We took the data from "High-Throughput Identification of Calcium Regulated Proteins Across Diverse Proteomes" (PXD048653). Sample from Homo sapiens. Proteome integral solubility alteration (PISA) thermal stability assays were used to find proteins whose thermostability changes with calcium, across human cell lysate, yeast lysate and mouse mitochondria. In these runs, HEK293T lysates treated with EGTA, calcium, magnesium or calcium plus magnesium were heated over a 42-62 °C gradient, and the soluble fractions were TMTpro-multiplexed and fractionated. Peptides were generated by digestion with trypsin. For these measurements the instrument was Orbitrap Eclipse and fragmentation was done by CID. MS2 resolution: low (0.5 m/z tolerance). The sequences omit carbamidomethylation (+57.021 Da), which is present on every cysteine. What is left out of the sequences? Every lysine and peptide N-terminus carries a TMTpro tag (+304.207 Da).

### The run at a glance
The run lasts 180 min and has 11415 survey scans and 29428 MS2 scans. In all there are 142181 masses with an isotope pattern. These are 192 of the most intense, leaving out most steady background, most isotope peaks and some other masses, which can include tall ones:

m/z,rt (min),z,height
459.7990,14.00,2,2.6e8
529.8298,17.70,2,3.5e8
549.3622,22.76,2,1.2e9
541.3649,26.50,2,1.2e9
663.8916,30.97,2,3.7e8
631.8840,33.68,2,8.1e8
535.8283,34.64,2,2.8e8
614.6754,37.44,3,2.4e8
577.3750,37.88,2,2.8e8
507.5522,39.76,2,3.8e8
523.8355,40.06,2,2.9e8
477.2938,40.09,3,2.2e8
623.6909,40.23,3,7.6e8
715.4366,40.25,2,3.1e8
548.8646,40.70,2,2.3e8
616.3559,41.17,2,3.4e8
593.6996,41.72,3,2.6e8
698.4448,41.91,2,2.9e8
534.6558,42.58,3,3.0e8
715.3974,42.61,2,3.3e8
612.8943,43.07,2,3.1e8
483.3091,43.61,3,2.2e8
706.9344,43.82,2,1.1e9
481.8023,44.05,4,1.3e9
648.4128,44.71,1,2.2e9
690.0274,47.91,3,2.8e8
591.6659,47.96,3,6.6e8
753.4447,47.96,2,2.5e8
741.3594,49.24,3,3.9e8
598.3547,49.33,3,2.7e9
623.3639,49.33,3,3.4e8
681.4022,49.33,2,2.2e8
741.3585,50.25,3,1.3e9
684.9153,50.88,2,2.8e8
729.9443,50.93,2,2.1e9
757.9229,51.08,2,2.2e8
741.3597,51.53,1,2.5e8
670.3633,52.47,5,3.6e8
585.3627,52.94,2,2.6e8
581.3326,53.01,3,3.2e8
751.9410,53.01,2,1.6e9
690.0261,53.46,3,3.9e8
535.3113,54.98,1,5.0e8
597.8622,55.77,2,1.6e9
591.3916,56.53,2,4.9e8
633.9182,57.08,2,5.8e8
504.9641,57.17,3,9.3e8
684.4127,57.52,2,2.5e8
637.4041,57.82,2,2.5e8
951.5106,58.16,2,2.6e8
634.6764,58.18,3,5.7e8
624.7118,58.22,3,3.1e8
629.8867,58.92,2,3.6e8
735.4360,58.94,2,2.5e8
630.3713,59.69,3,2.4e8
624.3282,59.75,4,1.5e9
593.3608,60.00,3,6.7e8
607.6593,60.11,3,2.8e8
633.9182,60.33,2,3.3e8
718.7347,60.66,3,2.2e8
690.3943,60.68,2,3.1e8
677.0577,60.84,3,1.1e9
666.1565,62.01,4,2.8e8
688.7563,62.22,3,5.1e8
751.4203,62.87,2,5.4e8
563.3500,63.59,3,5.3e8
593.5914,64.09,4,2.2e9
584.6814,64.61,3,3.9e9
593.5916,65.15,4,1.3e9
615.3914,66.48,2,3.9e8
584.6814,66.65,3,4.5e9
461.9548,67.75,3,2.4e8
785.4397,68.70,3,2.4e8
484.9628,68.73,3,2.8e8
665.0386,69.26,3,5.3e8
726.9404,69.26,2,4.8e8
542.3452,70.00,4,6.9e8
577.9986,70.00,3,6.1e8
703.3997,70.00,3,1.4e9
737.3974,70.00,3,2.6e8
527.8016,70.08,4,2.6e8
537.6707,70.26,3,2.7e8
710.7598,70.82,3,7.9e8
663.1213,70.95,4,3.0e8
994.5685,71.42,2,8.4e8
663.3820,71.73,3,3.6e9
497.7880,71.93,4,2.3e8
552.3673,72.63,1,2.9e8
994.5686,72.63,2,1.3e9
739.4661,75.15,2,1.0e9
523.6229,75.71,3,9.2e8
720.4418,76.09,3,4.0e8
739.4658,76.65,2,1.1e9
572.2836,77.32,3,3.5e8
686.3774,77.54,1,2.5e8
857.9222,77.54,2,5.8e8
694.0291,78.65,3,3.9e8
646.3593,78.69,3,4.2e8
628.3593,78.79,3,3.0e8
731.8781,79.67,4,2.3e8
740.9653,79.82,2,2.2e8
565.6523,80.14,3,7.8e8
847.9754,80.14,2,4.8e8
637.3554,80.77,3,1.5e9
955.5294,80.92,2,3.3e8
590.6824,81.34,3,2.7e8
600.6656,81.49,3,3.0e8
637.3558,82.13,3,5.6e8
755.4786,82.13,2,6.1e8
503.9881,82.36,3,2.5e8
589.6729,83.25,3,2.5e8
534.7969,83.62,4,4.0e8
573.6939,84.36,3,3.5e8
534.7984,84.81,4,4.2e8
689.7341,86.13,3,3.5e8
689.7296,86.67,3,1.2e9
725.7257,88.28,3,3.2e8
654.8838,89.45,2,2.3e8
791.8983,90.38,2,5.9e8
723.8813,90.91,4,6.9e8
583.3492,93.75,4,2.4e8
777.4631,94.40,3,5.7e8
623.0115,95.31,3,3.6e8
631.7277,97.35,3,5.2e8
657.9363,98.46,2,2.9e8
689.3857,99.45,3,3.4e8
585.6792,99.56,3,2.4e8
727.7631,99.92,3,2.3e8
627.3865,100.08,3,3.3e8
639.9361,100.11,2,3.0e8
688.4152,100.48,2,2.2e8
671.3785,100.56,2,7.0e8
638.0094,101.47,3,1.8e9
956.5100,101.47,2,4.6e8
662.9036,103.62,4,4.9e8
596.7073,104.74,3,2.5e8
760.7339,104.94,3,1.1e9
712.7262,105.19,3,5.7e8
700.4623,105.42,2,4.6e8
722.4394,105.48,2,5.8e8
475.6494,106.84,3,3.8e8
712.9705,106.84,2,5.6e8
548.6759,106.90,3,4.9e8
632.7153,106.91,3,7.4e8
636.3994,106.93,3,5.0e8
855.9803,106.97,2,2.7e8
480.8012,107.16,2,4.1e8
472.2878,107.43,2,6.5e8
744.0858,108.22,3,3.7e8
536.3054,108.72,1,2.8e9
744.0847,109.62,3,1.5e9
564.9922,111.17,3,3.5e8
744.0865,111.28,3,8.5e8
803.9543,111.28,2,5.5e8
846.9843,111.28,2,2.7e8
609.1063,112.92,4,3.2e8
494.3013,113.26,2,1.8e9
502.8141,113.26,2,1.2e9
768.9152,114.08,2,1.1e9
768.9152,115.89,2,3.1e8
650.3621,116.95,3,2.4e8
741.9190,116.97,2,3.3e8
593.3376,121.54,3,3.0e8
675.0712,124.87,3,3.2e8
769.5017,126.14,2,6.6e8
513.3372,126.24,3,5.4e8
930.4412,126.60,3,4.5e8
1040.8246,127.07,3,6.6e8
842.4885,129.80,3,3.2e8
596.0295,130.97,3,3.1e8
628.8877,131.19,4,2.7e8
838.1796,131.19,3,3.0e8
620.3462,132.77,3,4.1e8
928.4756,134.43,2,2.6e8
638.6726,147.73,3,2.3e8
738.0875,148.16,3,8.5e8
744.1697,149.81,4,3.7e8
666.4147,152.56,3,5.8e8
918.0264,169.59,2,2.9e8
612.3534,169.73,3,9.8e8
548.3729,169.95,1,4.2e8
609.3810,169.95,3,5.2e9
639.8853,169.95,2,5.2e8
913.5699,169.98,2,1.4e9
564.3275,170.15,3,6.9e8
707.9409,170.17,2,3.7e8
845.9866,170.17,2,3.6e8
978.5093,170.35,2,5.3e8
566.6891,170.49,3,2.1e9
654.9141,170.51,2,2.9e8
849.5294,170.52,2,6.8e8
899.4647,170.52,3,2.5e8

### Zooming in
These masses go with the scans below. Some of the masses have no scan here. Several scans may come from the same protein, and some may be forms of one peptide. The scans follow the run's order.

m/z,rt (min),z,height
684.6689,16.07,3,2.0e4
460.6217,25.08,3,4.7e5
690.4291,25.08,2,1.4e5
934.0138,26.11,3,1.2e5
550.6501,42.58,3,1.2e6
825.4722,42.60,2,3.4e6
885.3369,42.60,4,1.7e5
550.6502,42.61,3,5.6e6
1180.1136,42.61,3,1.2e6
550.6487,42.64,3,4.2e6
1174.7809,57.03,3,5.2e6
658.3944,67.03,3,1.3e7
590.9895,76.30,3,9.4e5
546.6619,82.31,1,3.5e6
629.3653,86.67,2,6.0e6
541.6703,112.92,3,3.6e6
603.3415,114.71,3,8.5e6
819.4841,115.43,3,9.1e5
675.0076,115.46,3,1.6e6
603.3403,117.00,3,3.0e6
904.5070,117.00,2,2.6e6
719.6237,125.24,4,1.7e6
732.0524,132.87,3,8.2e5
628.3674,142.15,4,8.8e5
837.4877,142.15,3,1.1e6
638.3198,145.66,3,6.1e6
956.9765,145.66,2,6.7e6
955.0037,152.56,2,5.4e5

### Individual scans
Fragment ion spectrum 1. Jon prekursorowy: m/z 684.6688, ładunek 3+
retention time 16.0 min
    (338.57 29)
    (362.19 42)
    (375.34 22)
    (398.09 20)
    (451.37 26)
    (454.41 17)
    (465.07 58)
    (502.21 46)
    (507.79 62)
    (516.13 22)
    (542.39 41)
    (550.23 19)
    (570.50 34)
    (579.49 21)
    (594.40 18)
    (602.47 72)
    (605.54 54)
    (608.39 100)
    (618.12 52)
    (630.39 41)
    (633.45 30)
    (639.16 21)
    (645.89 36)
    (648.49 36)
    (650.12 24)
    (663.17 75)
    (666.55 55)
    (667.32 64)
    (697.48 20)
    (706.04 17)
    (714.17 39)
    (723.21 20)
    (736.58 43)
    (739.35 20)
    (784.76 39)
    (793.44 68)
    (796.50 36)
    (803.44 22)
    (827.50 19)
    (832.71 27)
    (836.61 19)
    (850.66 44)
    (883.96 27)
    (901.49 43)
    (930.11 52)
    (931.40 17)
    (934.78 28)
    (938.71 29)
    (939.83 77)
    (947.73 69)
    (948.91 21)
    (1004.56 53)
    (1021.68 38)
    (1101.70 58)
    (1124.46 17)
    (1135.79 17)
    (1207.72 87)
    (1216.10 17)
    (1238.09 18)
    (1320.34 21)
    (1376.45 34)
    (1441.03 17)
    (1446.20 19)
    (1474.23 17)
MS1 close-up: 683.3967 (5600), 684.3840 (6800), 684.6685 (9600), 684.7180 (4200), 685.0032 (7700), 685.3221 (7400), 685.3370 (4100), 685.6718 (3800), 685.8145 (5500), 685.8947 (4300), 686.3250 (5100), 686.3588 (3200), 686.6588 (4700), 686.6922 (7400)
Rank 1: GVGGNNGGNGNGGGAFSQAR
Confidence: 0.99
Runners-up: none
Protein: Transcription factor Sp1 (SP1, P08047)
Labelled peaks: y(5) at 608.39; y(7) at 736.58; y(8) at 793.44; y(9) at 850.66; y(11) at 1021.68; y(12) at 1135.79; y(16)^2 at 739.35; b(1) at 362.19; b(6) at 803.44; b(12)^2 at 630.39; b(15)^2 at 723.21; b(19)^2 at 939.83; b(13)-H2O^2 at 650.12; b(15)-H2O^2 at 714.17; y(18)^2 or b(16)^2 at 796.50

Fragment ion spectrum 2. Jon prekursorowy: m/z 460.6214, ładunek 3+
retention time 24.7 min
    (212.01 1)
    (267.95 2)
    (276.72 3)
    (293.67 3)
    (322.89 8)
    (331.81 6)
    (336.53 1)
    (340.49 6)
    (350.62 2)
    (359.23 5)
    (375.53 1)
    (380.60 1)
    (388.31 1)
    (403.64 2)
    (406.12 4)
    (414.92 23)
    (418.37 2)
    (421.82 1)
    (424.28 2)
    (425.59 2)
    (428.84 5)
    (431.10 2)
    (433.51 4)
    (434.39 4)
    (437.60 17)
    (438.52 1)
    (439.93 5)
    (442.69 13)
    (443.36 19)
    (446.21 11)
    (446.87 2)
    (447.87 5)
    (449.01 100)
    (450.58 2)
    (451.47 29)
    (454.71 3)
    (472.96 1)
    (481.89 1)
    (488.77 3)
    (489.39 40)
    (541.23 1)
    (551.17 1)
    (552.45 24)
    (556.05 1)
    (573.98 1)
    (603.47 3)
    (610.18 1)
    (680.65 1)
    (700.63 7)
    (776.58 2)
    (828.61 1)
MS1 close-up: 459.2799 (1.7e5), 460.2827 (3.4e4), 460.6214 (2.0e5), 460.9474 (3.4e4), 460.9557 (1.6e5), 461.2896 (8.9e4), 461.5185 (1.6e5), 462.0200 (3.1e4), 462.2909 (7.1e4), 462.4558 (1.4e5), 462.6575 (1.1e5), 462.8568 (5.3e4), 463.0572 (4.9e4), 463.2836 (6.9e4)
Rank 1: LAPNQTK
Confidence: 0.95
Runners-up: none
Protein: Protein 4.1 (EPB41, P11171)
Labelled peaks: y(1) at 451.47; y(2) at 552.45; y(5)^2 at 446.21; b(1) at 418.37; b(2) at 489.39; b(4) at 700.63; b(5)^2 at 414.92; y(4)-H2O at 776.58; y(5)-H2O^2 at 437.60

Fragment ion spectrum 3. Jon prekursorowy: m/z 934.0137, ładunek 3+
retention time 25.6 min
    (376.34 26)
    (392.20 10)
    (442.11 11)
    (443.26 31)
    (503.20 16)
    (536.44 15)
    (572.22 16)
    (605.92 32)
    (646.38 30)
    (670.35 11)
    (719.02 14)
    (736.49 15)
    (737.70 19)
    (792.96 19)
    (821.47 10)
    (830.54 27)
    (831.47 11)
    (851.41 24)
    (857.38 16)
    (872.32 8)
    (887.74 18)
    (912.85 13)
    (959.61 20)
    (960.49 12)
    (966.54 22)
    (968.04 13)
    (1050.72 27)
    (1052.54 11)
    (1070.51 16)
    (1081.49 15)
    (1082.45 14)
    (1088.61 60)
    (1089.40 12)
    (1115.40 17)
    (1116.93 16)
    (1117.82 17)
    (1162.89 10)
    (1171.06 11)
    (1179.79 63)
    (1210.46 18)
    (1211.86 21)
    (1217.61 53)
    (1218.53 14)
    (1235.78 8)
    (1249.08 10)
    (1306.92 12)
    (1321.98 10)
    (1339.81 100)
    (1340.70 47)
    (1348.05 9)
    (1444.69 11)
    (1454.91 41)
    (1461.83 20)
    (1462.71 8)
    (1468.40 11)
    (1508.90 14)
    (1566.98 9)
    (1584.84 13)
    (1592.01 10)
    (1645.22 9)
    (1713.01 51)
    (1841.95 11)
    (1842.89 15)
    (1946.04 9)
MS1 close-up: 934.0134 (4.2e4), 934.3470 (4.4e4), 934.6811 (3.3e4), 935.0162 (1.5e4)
Rank 1: ACAEDDDEEDEEEEEEEPDPD
Confidence: 0.99
Runners-up: none
Protein: Methyl-CpG-binding domain protein 3 (MBD3, O95983)
Labelled peaks: y(4) at 443.26; y(5) at 572.22; y(7) at 830.54; y(8) at 959.61; y(9) at 1088.61; y(10) at 1217.61; y(12) at 1461.83; b(1) at 376.34; b(2) at 536.44; b(4) at 736.49; b(6) at 966.54; b(7) at 1081.49; b(8)^2 at 605.92; b(9) at 1339.81; b(10) at 1454.91; b(12) at 1713.01; b(13) at 1841.95; b(15)^2 at 1050.72; b(16)^2 at 1115.40; b(17)^2 at 1179.79; y(9)-H2O at 1070.51; b(10)-H2O^2 at 719.02; y(7) M+1 at 831.47; y(8) M+1 at 960.49; y(10) M+1 at 1218.53; b(9) M+1 at 1340.70; y(12) M+1 at 1462.71; b(13) M+1 at 1842.89

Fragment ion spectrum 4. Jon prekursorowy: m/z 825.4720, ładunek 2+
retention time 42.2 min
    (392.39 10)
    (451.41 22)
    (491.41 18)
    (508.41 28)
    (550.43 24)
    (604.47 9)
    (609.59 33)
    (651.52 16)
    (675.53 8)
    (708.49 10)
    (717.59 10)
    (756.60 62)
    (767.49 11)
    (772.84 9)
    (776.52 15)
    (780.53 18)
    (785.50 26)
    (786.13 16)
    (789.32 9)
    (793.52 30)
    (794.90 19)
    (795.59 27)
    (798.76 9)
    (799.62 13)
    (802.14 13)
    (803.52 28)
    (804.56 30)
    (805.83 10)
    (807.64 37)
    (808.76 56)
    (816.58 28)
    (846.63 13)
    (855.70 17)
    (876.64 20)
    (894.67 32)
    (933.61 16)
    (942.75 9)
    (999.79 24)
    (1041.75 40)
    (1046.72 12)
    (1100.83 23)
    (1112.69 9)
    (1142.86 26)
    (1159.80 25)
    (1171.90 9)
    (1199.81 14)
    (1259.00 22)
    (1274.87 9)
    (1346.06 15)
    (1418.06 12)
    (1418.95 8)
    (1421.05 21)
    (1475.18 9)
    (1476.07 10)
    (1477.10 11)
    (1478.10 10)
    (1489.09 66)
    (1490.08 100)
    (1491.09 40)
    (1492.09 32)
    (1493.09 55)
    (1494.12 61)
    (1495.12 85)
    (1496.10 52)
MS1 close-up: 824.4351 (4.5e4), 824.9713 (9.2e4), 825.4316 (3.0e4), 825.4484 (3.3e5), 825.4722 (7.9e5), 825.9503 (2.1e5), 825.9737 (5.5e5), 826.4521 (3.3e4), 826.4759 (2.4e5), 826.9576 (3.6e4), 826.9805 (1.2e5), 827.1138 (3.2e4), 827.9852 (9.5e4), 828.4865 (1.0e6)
Rank 1: SSATGSVFTGK
Confidence: 0.99
Runners-up: none
Protein: Trans-3-hydroxy-L-proline dehydratase (L3HYPDH, Q96EM0)
Labelled peaks: y(2) at 508.41; y(3) at 609.59; y(4) at 756.60; y(5) at 855.70; y(6) at 942.75; y(7) at 999.79; y(8) at 1100.83; y(9) at 1171.90; y(10) at 1259.00; b(1) at 392.39; b(3) at 550.43; b(4) at 651.52; b(5) at 708.49; b(6) at 795.59; b(7) at 894.67; b(8) at 1041.75; b(9) at 1142.86; b(10) at 1199.81; b(7)-H2O at 876.64; a(2) or y(1) at 451.41; y(2)-NH3 or y(7)-H2O^2 at 491.41; parent-H2O^2 at 816.58

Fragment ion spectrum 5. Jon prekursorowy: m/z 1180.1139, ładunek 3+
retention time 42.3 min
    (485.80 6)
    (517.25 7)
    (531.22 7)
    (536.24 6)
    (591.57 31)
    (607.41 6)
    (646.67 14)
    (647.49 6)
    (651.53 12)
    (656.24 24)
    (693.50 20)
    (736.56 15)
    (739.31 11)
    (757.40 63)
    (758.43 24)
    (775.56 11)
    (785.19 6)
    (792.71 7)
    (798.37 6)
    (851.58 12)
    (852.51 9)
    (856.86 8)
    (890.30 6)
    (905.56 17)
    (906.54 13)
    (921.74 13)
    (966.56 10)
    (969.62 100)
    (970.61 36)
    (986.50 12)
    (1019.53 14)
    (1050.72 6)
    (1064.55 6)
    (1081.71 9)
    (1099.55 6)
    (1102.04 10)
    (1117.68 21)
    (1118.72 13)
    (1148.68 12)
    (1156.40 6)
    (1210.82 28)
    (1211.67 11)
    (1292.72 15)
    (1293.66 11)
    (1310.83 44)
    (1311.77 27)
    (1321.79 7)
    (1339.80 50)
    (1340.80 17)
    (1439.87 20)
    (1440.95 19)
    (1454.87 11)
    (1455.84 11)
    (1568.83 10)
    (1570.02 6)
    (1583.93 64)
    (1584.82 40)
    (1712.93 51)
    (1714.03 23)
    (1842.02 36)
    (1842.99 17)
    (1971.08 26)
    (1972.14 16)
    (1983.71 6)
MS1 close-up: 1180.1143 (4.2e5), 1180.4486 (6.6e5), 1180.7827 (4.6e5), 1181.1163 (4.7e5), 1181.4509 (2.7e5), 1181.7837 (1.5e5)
Compared with scan 3, the neutral mass is about 738.30 Da heavier. Shared peaks include that scan's b(4), b(6), b(7), b(9), b(10), b(12), b(13) and b(15)^2. Shifted by that mass: scan 3's y(5) to 1310.83 (y(11) here), y(7) to 1568.83 (y(13) here).
Rank 1: ACAEDDDEEDEEEEEEEPDPDPEM[+15.9949]EHV
Confidence: 0.98
Runners-up: none
Protein: Methyl-CpG-binding domain protein 3 (MBD3, O95983)
Labelled peaks: y(8) at 969.62; y(10)^2 at 591.57; y(11) at 1310.83; y(11)^2 at 656.24; y(12) at 1439.87; y(13) at 1568.83; y(13)^2 at 785.19; b(4) at 736.56; b(5) at 851.58; b(6) at 966.56; b(7) at 1081.71; b(8) at 1210.82; b(9) at 1339.80; b(10) at 1454.87; b(11) at 1583.93; b(11)^2 at 792.71; b(12) at 1712.93; b(13) at 1842.02; b(13)^2 at 921.74; b(14) at 1971.08; b(15)^2 at 1050.72; y(11)-H2O at 1292.72; y(19)-H2O^2 at 1156.40; b(9)-H2O at 1321.79; y(8) M+1 at 970.61; b(8) M+1 at 1211.67; y(11)-H2O M+1 at 1293.66; y(11) M+1 at 1311.77; b(9) M+1 at 1340.80; y(12) M+1 at 1440.95; b(10) M+1 at 1455.84; y(13) M+1 at 1570.02; b(11) M+1 at 1584.82; b(12) M+1 at 1714.03; b(13) M+1 at 1842.99; b(14) M+1 at 1972.14

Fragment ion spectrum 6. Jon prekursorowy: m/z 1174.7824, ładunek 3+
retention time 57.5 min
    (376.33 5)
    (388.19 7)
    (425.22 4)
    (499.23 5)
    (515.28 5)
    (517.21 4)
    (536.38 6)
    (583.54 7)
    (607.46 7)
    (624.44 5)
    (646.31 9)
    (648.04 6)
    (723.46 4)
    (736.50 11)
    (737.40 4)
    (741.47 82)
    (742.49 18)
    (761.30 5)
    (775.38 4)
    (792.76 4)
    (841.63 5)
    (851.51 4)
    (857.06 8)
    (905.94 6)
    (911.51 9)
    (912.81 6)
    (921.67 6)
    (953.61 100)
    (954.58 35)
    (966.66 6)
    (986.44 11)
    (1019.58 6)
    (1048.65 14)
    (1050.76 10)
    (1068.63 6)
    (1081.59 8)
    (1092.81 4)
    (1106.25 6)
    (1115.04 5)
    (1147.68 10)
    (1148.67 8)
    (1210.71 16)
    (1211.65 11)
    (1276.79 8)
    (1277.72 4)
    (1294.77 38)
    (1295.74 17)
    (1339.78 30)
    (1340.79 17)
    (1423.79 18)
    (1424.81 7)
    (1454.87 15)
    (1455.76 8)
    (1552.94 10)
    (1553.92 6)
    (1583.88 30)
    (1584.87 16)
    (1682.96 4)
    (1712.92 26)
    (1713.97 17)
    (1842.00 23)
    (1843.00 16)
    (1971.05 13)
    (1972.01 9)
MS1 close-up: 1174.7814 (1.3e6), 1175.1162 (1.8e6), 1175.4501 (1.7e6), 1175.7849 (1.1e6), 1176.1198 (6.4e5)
Compared with scan 5, the neutral mass is about 15.99 Da lighter. The peaks in common include scan 5's b(9), b(10), b(11), b(12), b(13), b(13)^2, b(14) and b(15)^2. Shifted by that mass, divided by the ion's charge: that scan's y(8) to 953.61, y(10)^2 to 583.54, y(11) to 1294.77, y(11)^2 to 648.04, y(12) to 1423.79.
Rank 1: ACAEDDDEEDEEEEEEEPDPDPEMEHV
Confidence: 0.99
Runners-up: none
Protein: Methyl-CpG-binding domain protein 3 (MBD3, O95983)
Labelled peaks: y(4) at 515.28; y(6) at 741.47; y(8) at 953.61; y(9) at 1068.63; y(10)^2 at 583.54; y(11) at 1294.77; y(11)^2 at 648.04; y(12) at 1423.79; y(13) at 1552.94; y(14)^2 at 841.63; y(15)^2 at 905.94; y(18)^2 at 1092.81; b(1) at 376.33; b(2) at 536.38; b(3) at 607.46; b(4) at 736.50; b(5) at 851.51; b(6) at 966.66; b(7) at 1081.59; b(8) at 1210.71; b(9) at 1339.78; b(10) at 1454.87; b(11) at 1583.88; b(12) at 1712.92; b(12)^2 at 857.06; b(13) at 1842.00; b(13)^2 at 921.67; b(14) at 1971.05; b(15)^2 at 1050.76; b(16)^2 at 1115.04; y(6)-H2O at 723.46; y(10)-H2O at 1147.68; b(13)-H2O^2 at 912.81; b(16)-H2O^2 at 1106.25; b(4) M+1 at 737.40; y(6) M+1 at 742.49; y(8) M+1 at 954.58; y(10)-H2O M+1 at 1148.67; b(8) M+1 at 1211.65; y(11) M+1 at 1295.74; b(9) M+1 at 1340.79; y(12) M+1 at 1424.81; b(10) M+1 at 1455.76; y(13) M+1 at 1553.92; b(11) M+1 at 1584.87; b(12) M+1 at 1713.97; b(13) M+1 at 1843.00; b(14) M+1 at 1972.01

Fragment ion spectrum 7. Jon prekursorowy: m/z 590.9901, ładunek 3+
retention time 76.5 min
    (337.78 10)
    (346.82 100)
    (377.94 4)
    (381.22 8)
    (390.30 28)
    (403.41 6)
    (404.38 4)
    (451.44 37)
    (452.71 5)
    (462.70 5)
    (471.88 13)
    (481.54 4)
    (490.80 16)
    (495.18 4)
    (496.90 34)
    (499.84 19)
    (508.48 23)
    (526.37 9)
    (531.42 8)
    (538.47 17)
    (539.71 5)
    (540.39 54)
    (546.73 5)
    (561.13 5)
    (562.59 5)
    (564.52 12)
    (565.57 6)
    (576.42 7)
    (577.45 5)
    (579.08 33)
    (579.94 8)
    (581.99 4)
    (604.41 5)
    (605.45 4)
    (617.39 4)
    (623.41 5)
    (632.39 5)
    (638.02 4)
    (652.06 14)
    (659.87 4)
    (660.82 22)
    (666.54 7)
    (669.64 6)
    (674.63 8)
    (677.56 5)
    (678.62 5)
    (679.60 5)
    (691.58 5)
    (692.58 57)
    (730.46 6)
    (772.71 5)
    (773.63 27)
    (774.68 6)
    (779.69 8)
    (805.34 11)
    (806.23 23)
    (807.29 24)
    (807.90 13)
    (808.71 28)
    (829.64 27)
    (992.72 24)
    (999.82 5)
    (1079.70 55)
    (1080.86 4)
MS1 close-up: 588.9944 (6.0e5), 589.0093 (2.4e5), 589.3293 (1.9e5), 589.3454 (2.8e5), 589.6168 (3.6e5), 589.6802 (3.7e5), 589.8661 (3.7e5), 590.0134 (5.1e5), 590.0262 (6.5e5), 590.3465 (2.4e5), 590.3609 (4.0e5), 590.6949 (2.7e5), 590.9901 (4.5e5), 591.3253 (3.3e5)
Rank 1: DVFYYSPSGK
Confidence: 0.99
Runners-up: none
Protein: Methyl-CpG-binding domain protein 3 (MBD3, O95983)
Labelled peaks: y(1) at 451.44; y(2) at 508.48; y(4) at 692.58; y(4)^2 at 346.82; y(5) at 779.69; y(5)^2 at 390.30; y(6)^2 at 471.88; b(3) at 666.54; b(4) at 829.64; b(5) at 992.72; b(5)^2 at 496.90; b(6) at 1079.70; b(6)^2 at 540.39; b(9)^2 at 660.82; y(4)-H2O at 674.63; b(6)-H2O^2 at 531.42; b(8)-H2O^2 at 623.41; b(9)-H2O^2 at 652.06; b(6) M+1 at 1080.86

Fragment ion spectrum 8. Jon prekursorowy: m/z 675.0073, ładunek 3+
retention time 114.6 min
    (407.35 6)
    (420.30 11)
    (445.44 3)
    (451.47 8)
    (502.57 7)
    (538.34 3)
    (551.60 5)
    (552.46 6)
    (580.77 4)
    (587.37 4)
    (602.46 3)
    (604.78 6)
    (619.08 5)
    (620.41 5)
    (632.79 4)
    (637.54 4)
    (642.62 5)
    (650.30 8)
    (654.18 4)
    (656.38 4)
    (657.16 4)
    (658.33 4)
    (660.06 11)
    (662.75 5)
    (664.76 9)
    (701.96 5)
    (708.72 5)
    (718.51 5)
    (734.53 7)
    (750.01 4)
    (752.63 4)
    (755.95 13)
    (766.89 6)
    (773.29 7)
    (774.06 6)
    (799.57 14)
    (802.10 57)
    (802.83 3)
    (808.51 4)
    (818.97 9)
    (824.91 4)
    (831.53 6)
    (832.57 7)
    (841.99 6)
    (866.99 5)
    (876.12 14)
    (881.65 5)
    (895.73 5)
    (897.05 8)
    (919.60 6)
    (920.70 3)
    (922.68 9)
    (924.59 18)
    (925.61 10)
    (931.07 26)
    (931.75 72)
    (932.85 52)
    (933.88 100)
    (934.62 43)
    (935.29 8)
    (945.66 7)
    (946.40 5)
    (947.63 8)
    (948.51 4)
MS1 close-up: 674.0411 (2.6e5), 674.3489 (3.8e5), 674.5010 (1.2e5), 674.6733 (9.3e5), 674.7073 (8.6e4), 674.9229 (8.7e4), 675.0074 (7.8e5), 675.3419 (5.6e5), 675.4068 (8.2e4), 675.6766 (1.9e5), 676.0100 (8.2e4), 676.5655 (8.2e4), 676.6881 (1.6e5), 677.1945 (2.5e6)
Rank 1: unknown

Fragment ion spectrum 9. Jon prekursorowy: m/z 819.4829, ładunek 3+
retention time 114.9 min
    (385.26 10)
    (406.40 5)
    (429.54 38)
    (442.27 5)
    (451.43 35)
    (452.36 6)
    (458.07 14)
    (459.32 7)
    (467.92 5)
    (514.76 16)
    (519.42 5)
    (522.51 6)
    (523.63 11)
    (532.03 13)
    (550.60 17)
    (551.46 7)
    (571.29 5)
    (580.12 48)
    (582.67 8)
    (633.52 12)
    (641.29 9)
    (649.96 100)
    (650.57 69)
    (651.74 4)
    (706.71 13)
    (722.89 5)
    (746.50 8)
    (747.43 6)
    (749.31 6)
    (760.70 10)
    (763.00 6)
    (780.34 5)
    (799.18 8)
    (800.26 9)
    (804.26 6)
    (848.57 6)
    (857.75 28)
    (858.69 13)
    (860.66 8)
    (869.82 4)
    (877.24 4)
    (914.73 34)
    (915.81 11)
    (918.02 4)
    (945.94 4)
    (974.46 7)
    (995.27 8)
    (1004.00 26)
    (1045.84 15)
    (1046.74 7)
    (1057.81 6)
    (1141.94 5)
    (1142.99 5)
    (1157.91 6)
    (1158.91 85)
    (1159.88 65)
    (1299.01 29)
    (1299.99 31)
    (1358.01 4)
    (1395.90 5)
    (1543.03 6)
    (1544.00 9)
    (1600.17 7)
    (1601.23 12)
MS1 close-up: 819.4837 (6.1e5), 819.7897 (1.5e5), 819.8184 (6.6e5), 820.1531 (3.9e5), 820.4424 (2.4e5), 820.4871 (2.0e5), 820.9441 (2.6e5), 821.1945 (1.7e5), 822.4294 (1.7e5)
Rank 1: TLNINGQIPTGEGPPLVK
Confidence: 0.99
Runners-up: none
Protein: Protein 4.1 (EPB41, P11171)
Labelled peaks: y(1) at 451.43; y(2) at 550.60; y(4) at 760.70; y(5) at 857.75; y(5)^2 at 429.54; y(6) at 914.73; y(6)^2 at 458.07; y(7)^2 at 522.51; y(10) at 1299.01; y(10)^2 at 649.96; y(11)^2 at 706.71; y(13)^2 at 799.18; b(1) at 406.40; b(2) at 519.42; b(3) at 633.52; b(4) at 746.50; b(5) at 860.66; b(7) at 1045.84; b(7)^2 at 523.63; b(8) at 1158.91; b(8)^2 at 580.12; b(12) at 1543.03; b(13) at 1600.17; b(17)^2 at 1004.00; y(10)-H2O^2 at 641.29; b(8)-NH3 at 1141.94; b(11)-H2O at 1395.90; y(1) M+1 at 452.36; y(2) M+1 at 551.46; y(5) M+1 at 858.69; y(6) M+1 at 915.81; b(7) M+1 at 1046.74; b(8) M+1 at 1159.88

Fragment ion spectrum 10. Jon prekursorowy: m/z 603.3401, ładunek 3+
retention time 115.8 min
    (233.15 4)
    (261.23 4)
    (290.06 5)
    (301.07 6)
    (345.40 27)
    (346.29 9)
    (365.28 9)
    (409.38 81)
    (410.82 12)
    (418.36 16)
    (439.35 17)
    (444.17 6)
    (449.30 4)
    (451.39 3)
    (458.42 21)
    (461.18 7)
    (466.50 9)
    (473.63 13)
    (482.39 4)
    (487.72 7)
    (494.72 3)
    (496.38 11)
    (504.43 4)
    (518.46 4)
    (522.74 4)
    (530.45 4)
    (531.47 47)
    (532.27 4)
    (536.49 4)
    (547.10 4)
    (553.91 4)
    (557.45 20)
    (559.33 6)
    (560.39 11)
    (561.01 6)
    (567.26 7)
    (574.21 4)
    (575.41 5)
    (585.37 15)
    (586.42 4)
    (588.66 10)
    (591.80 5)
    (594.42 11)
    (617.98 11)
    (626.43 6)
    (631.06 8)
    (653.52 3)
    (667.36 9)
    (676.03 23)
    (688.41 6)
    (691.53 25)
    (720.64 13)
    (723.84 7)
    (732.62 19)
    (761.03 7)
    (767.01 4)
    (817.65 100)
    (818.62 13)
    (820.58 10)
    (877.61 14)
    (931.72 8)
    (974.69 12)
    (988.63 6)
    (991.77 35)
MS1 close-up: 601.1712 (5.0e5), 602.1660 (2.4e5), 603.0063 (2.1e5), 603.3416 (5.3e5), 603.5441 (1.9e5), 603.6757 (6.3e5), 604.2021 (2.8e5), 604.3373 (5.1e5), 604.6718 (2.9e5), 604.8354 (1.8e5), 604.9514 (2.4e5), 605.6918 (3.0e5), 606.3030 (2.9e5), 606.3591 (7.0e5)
Rank 1: LICEGNPYVLGIR
Confidence: 0.99
Runners-up: none
Protein: Pyridine nucleotide-disulfide oxidoreductase domain-containing protein 1 (PYROXD1, Q8WU10)
Labelled peaks: y(3) at 345.40; y(4) at 458.42; y(5) at 557.45; y(6) at 720.64; y(7)^2 at 409.38; y(8) at 931.72; y(8)^2 at 466.50; y(9) at 988.63; y(10)^2 at 559.33; b(1) at 418.36; b(2) at 531.47; b(3) at 691.53; b(4) at 820.58; b(4)^2 at 410.82; b(5) at 877.61; b(5)^2 at 439.35; b(6) at 991.77; b(6)^2 at 496.38; b(8)^2 at 626.43; b(9)^2 at 676.03; b(10)^2 at 732.62; b(11)^2 at 761.03; y(7) or b(12)^2 at 817.65; b(2) M+1 at 532.27

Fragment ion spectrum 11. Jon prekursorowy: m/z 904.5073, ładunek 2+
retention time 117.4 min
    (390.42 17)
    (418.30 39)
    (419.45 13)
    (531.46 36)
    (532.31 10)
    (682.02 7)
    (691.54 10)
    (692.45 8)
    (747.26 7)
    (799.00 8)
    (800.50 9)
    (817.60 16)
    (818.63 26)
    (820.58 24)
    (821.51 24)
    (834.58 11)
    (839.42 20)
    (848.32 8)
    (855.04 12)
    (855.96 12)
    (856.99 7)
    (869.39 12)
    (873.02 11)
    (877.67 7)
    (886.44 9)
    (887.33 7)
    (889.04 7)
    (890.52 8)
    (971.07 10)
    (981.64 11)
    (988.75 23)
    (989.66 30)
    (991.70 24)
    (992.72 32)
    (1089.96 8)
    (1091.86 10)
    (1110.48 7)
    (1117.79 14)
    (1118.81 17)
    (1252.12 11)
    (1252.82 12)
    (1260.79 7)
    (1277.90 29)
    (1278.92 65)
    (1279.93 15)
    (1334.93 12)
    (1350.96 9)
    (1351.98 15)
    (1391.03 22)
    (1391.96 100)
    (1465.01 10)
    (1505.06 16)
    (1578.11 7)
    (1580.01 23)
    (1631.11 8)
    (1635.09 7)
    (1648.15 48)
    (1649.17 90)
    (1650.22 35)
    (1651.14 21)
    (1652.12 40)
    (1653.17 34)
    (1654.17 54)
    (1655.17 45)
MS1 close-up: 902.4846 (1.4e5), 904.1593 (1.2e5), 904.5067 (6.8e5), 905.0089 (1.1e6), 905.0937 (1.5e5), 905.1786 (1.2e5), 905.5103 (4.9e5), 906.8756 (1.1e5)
Same neutral mass as scan 10, in a different charge state, but 2 min later. The peaks in common include that scan's b(1), b(2), b(3), b(4), b(5), b(6) and y(9).
Rank 1: LICEGNPYVLGIR
Confidence: 0.99
Runners-up: none
Protein: Pyridine nucleotide-disulfide oxidoreductase domain-containing protein 1 (PYROXD1, Q8WU10)
Labelled peaks: y(7) at 817.60; y(9) at 988.75; y(10) at 1117.79; y(11) at 1277.90; y(12) at 1391.03; b(1) at 418.30; b(2) at 531.46; b(3) at 691.54; b(4) at 820.58; b(5) at 877.67; b(6) at 991.70; b(9) at 1350.96; y(11)-NH3 at 1260.79; a(1) at 390.42; b(1) M+1 at 419.45; b(2) M+1 at 532.31

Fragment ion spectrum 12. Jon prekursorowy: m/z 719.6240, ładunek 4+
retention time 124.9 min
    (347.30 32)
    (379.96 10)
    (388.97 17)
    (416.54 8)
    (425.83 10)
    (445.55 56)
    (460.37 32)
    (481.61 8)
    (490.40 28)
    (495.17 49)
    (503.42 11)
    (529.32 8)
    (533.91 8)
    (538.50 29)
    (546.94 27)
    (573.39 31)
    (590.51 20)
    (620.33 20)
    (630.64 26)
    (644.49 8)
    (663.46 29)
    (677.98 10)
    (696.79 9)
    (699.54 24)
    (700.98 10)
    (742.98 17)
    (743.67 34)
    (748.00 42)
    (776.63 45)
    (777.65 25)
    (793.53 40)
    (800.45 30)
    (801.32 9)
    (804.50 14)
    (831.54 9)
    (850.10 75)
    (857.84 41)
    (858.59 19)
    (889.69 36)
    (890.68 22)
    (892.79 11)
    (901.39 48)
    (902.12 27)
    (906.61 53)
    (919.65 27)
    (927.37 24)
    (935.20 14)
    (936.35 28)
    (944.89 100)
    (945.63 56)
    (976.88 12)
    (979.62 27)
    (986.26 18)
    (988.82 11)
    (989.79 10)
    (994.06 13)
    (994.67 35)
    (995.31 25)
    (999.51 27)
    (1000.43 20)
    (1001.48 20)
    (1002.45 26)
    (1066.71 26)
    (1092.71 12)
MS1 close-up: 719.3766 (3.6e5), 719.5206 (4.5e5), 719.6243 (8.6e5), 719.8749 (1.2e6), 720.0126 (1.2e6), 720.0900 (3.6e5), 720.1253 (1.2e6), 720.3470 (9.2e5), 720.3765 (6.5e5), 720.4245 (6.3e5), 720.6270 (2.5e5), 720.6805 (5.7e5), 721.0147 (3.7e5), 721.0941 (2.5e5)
Rank 1: VVSWLVSSDNPQPEMAPPVHEPR
Confidence: 0.99
Runners-up: none
Protein: Segment polarity protein dishevelled homolog DVL-2 (DVL2, O14641)
Labelled peaks: y(4) at 538.50; y(7) at 831.54; y(7)^2 at 416.54; y(11)^2 at 630.64; y(13)^2 at 742.98; y(14)^3 at 533.91; y(16)^2 at 901.39; y(17)^2 at 944.89; y(18)^2 at 994.06; b(2) at 503.42; b(3) at 590.51; b(4) at 776.63; b(5) at 889.69; b(6) at 988.82; b(13)^2 or y(15)^2 at 857.84; b(4) M+1 at 777.65; b(5) M+1 at 890.68

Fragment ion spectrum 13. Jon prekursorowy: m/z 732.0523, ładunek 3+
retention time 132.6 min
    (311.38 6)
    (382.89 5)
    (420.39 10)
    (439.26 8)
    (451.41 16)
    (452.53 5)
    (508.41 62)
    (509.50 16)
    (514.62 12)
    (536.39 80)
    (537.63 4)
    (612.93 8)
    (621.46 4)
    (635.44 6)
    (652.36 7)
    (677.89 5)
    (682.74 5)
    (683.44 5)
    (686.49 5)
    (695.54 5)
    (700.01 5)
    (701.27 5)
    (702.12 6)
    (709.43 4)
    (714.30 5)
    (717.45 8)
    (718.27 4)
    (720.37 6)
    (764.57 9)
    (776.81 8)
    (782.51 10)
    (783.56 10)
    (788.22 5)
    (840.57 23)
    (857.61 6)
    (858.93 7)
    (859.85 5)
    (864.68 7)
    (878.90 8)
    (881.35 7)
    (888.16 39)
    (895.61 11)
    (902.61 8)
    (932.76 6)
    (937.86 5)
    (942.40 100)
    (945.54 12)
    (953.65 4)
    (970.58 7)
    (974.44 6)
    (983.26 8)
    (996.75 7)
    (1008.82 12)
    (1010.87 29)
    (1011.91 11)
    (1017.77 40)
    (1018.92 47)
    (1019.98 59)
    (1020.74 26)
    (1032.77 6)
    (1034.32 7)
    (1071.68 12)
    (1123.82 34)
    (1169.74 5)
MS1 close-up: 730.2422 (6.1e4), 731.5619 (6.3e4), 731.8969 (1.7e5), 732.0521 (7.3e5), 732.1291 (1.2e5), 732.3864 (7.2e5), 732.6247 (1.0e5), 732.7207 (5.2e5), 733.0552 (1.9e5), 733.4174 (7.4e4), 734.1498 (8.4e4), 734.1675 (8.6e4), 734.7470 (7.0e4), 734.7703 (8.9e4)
Rank 1: DFQSILDTLGGPGERER
Confidence: 0.99
Runners-up: none
Protein: UPF0415 protein C7orf25 (C7orf25, Q9BPX7)
Labelled peaks: y(8) at 857.61; y(9) at 970.58; y(10) at 1071.68; y(10)^2 at 536.39; y(16)^2 at 888.16; b(1) at 420.39; b(3) at 695.54; b(4) at 782.51; b(5) at 895.61; b(6) at 1008.82; b(7) at 1123.82; b(8)^2 at 612.93; b(16)^2 at 1010.87; b(4)-H2O at 764.57

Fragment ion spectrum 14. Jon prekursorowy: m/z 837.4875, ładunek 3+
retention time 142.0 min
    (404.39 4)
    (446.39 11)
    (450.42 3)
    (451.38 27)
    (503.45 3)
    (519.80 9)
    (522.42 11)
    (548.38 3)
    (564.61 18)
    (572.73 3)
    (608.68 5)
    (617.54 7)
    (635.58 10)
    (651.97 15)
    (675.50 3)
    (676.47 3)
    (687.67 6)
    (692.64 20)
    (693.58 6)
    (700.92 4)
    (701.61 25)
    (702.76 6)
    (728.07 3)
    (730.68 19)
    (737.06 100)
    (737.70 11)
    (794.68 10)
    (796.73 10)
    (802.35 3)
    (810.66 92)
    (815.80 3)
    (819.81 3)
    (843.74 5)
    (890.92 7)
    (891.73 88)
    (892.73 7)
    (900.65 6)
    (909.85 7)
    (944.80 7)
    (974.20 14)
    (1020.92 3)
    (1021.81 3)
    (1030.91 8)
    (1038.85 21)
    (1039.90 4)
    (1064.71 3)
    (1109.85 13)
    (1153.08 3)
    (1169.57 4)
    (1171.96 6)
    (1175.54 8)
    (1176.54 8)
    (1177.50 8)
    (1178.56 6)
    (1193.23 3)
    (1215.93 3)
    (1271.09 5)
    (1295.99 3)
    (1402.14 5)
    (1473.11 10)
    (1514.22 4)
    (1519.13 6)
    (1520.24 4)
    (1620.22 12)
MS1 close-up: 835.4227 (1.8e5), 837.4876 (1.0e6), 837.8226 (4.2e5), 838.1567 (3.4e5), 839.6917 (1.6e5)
Rank 1: VDRENILASVAFPTEIK
Confidence: 0.99
Runners-up: none
Protein: UPF0415 protein C7orf25 (C7orf25, Q9BPX7)
Labelled peaks: y(1) at 451.38; y(2) at 564.61; y(4) at 794.68; y(5) at 891.73; y(5)^2 at 446.39; y(6) at 1038.85; y(7) at 1109.85; y(9) at 1295.99; b(1) at 404.39; b(8) at 1215.93; b(8)^2 at 608.68; b(9)^2 at 651.97; b(10) at 1402.14; b(10)^2 at 701.61; b(11) at 1473.11; b(11)^2 at 737.06; b(12) at 1620.22; b(12)^2 at 810.66; b(15)^2 at 974.20; b(16)^2 at 1030.91; b(10)-H2O^2 at 692.64; b(11)-H2O^2 at 728.07; y(5) M+1 at 892.73; y(6) M+1 at 1039.90

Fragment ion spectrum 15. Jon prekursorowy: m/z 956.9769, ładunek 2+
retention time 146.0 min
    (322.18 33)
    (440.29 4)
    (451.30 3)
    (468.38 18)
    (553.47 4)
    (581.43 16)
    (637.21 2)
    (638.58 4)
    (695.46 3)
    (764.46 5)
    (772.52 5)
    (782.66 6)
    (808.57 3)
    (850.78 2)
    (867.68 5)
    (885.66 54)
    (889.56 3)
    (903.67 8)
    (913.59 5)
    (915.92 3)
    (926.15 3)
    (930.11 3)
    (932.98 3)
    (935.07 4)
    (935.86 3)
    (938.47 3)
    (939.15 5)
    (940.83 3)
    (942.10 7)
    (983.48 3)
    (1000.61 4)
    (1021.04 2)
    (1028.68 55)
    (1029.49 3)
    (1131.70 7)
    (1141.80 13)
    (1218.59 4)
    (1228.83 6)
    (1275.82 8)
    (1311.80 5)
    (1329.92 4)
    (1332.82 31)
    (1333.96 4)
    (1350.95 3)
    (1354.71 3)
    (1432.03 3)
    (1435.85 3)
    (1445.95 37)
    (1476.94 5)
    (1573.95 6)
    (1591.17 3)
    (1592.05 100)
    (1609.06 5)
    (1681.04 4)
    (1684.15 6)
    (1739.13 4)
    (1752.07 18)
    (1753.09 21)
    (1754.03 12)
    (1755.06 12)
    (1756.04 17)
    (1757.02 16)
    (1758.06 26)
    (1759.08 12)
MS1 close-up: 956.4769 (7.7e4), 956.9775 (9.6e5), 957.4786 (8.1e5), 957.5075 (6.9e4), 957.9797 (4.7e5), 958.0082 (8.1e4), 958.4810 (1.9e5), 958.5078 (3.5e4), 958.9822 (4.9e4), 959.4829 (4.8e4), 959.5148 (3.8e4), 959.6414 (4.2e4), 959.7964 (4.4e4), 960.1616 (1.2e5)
Rank 1: YLGGSMDLSTFDFR
Confidence: 0.99
Runners-up: none
Protein: Methyl-CpG-binding domain protein 3 (MBD3, O95983)
Labelled peaks: y(6) at 772.52; y(7) at 885.66; y(9) at 1131.70; y(11) at 1275.82; y(12) at 1332.82; y(13) at 1445.95; b(1) at 468.38; b(2) at 581.43; b(3) at 638.58; b(4) at 695.46; b(5) at 782.66; b(6) at 913.59; b(7) at 1028.68; b(8) at 1141.80; b(9) at 1228.83; b(10) at 1329.92; b(11) at 1476.94; b(12) at 1592.05; b(13) at 1739.13; y(7)-H2O at 867.68; b(10)-H2O at 1311.80; b(12)-H2O at 1573.95; a(2) at 553.47; b(7) M+1 at 1029.49; y(12) M+1 at 1333.96

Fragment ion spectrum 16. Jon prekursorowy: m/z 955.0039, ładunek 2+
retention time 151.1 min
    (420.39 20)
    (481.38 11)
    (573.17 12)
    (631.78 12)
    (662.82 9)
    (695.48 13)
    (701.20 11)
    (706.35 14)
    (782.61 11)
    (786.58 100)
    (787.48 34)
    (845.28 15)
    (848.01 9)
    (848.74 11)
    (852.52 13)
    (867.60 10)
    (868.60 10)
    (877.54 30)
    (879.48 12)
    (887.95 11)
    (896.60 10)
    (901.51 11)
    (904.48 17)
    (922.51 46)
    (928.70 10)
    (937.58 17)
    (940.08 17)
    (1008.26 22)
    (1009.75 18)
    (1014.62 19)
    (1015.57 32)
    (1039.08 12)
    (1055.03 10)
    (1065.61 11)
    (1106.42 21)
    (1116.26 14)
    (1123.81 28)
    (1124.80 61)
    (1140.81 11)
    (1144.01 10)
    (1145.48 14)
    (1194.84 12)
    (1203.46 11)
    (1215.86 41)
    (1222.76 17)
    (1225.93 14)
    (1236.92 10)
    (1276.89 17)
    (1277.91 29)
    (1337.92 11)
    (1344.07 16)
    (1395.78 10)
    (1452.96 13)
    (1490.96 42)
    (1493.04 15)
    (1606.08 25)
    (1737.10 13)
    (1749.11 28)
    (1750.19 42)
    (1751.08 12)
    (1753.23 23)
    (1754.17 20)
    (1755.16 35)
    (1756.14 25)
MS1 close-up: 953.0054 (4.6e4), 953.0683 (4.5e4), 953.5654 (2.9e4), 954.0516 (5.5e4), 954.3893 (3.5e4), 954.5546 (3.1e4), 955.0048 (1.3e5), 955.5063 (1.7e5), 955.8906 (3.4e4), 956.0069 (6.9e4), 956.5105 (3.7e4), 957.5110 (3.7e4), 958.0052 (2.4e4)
Against scan 13, the neutral mass is about 285.14 Da lighter. Shared peaks include that scan's b(1), b(3), b(4) and b(7). Moved by the same mass: scan 13's y(10) to 786.58 (y(8) here).
Rank 1: DFQSILDTLGGPGER
Confidence: 0.99
Runners-up: none
Protein: UPF0415 protein C7orf25 (C7orf25, Q9BPX7)
Labelled peaks: y(8) at 786.58; y(9) at 901.51; y(10) at 1014.62; b(1) at 420.39; b(3) at 695.48; b(4) at 782.61; b(7) at 1123.81; b(9) at 1337.92; b(13) at 1606.08; b(5)-H2O at 877.54; a(5) at 867.60; y(8) M+1 at 787.48

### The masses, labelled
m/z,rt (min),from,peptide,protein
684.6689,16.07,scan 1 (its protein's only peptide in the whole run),GVGGNNGGNGNGGGAFSQAR,SP1 (rests on one peptide)
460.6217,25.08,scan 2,LAPNQTK,EPB41
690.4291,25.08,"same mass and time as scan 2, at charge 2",LAPNQTK,EPB41
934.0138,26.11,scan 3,ACAEDDDEEDEEEEEEEPDPD,MBD3
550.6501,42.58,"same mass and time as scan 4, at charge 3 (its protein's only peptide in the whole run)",SSATGSVFTGK,L3HYPDH (rests on one peptide)
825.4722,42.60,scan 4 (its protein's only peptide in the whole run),SSATGSVFTGK,L3HYPDH (rests on one peptide)
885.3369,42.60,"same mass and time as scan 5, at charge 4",ACAEDDDEEDEEEEEEEPDPDPEM[+15.9949]EHV,MBD3
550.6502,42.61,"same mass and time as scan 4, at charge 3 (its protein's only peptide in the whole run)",SSATGSVFTGK,L3HYPDH (rests on one peptide)
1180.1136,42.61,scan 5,ACAEDDDEEDEEEEEEEPDPDPEM[+15.9949]EHV,MBD3
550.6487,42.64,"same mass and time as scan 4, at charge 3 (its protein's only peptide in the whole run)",SSATGSVFTGK,L3HYPDH (rests on one peptide)
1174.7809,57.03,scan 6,ACAEDDDEEDEEEEEEEPDPDPEMEHV,MBD3
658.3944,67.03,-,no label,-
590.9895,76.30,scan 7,DVFYYSPSGK,MBD3
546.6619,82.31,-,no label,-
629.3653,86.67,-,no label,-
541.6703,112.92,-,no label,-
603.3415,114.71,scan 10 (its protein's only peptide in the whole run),LICEGNPYVLGIR,PYROXD1 (rests on one peptide)
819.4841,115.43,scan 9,TLNINGQIPTGEGPPLVK,EPB41
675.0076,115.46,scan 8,no label,-
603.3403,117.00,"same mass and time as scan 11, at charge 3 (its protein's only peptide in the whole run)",LICEGNPYVLGIR,PYROXD1 (rests on one peptide)
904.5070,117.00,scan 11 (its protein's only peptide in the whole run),LICEGNPYVLGIR,PYROXD1 (rests on one peptide)
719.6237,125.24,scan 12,VVSWLVSSDNPQPEMAPPVHEPR,DVL2
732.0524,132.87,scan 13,DFQSILDTLGGPGERER,C7orf25
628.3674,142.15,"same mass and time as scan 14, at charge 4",VDRENILASVAFPTEIK,C7orf25
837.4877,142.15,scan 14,VDRENILASVAFPTEIK,C7orf25
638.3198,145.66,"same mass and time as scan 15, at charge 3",YLGGSMDLSTFDFR,MBD3
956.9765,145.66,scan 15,YLGGSMDLSTFDFR,MBD3
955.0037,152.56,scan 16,DFQSILDTLGGPGER,C7orf25

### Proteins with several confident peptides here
- Scans 2 and 9: 2 peptides of Protein 4.1 (EPB41, P11171). These scans cover residues 355-361 and 716-733 of its 864 residues.
- Scans 3, 5, 6, 7 and 15: 4 peptides of Methyl-CpG-binding domain protein 3 (MBD3, O95983). These scans cover residues 32-41, 52-65 and 265-291 of its 291 residues.
- Scans 13, 14 and 16: 3 peptides of UPF0415 protein C7orf25 (C7orf25, Q9BPX7). These scans cover residues 225-241 and 310-326 of its 421 residues.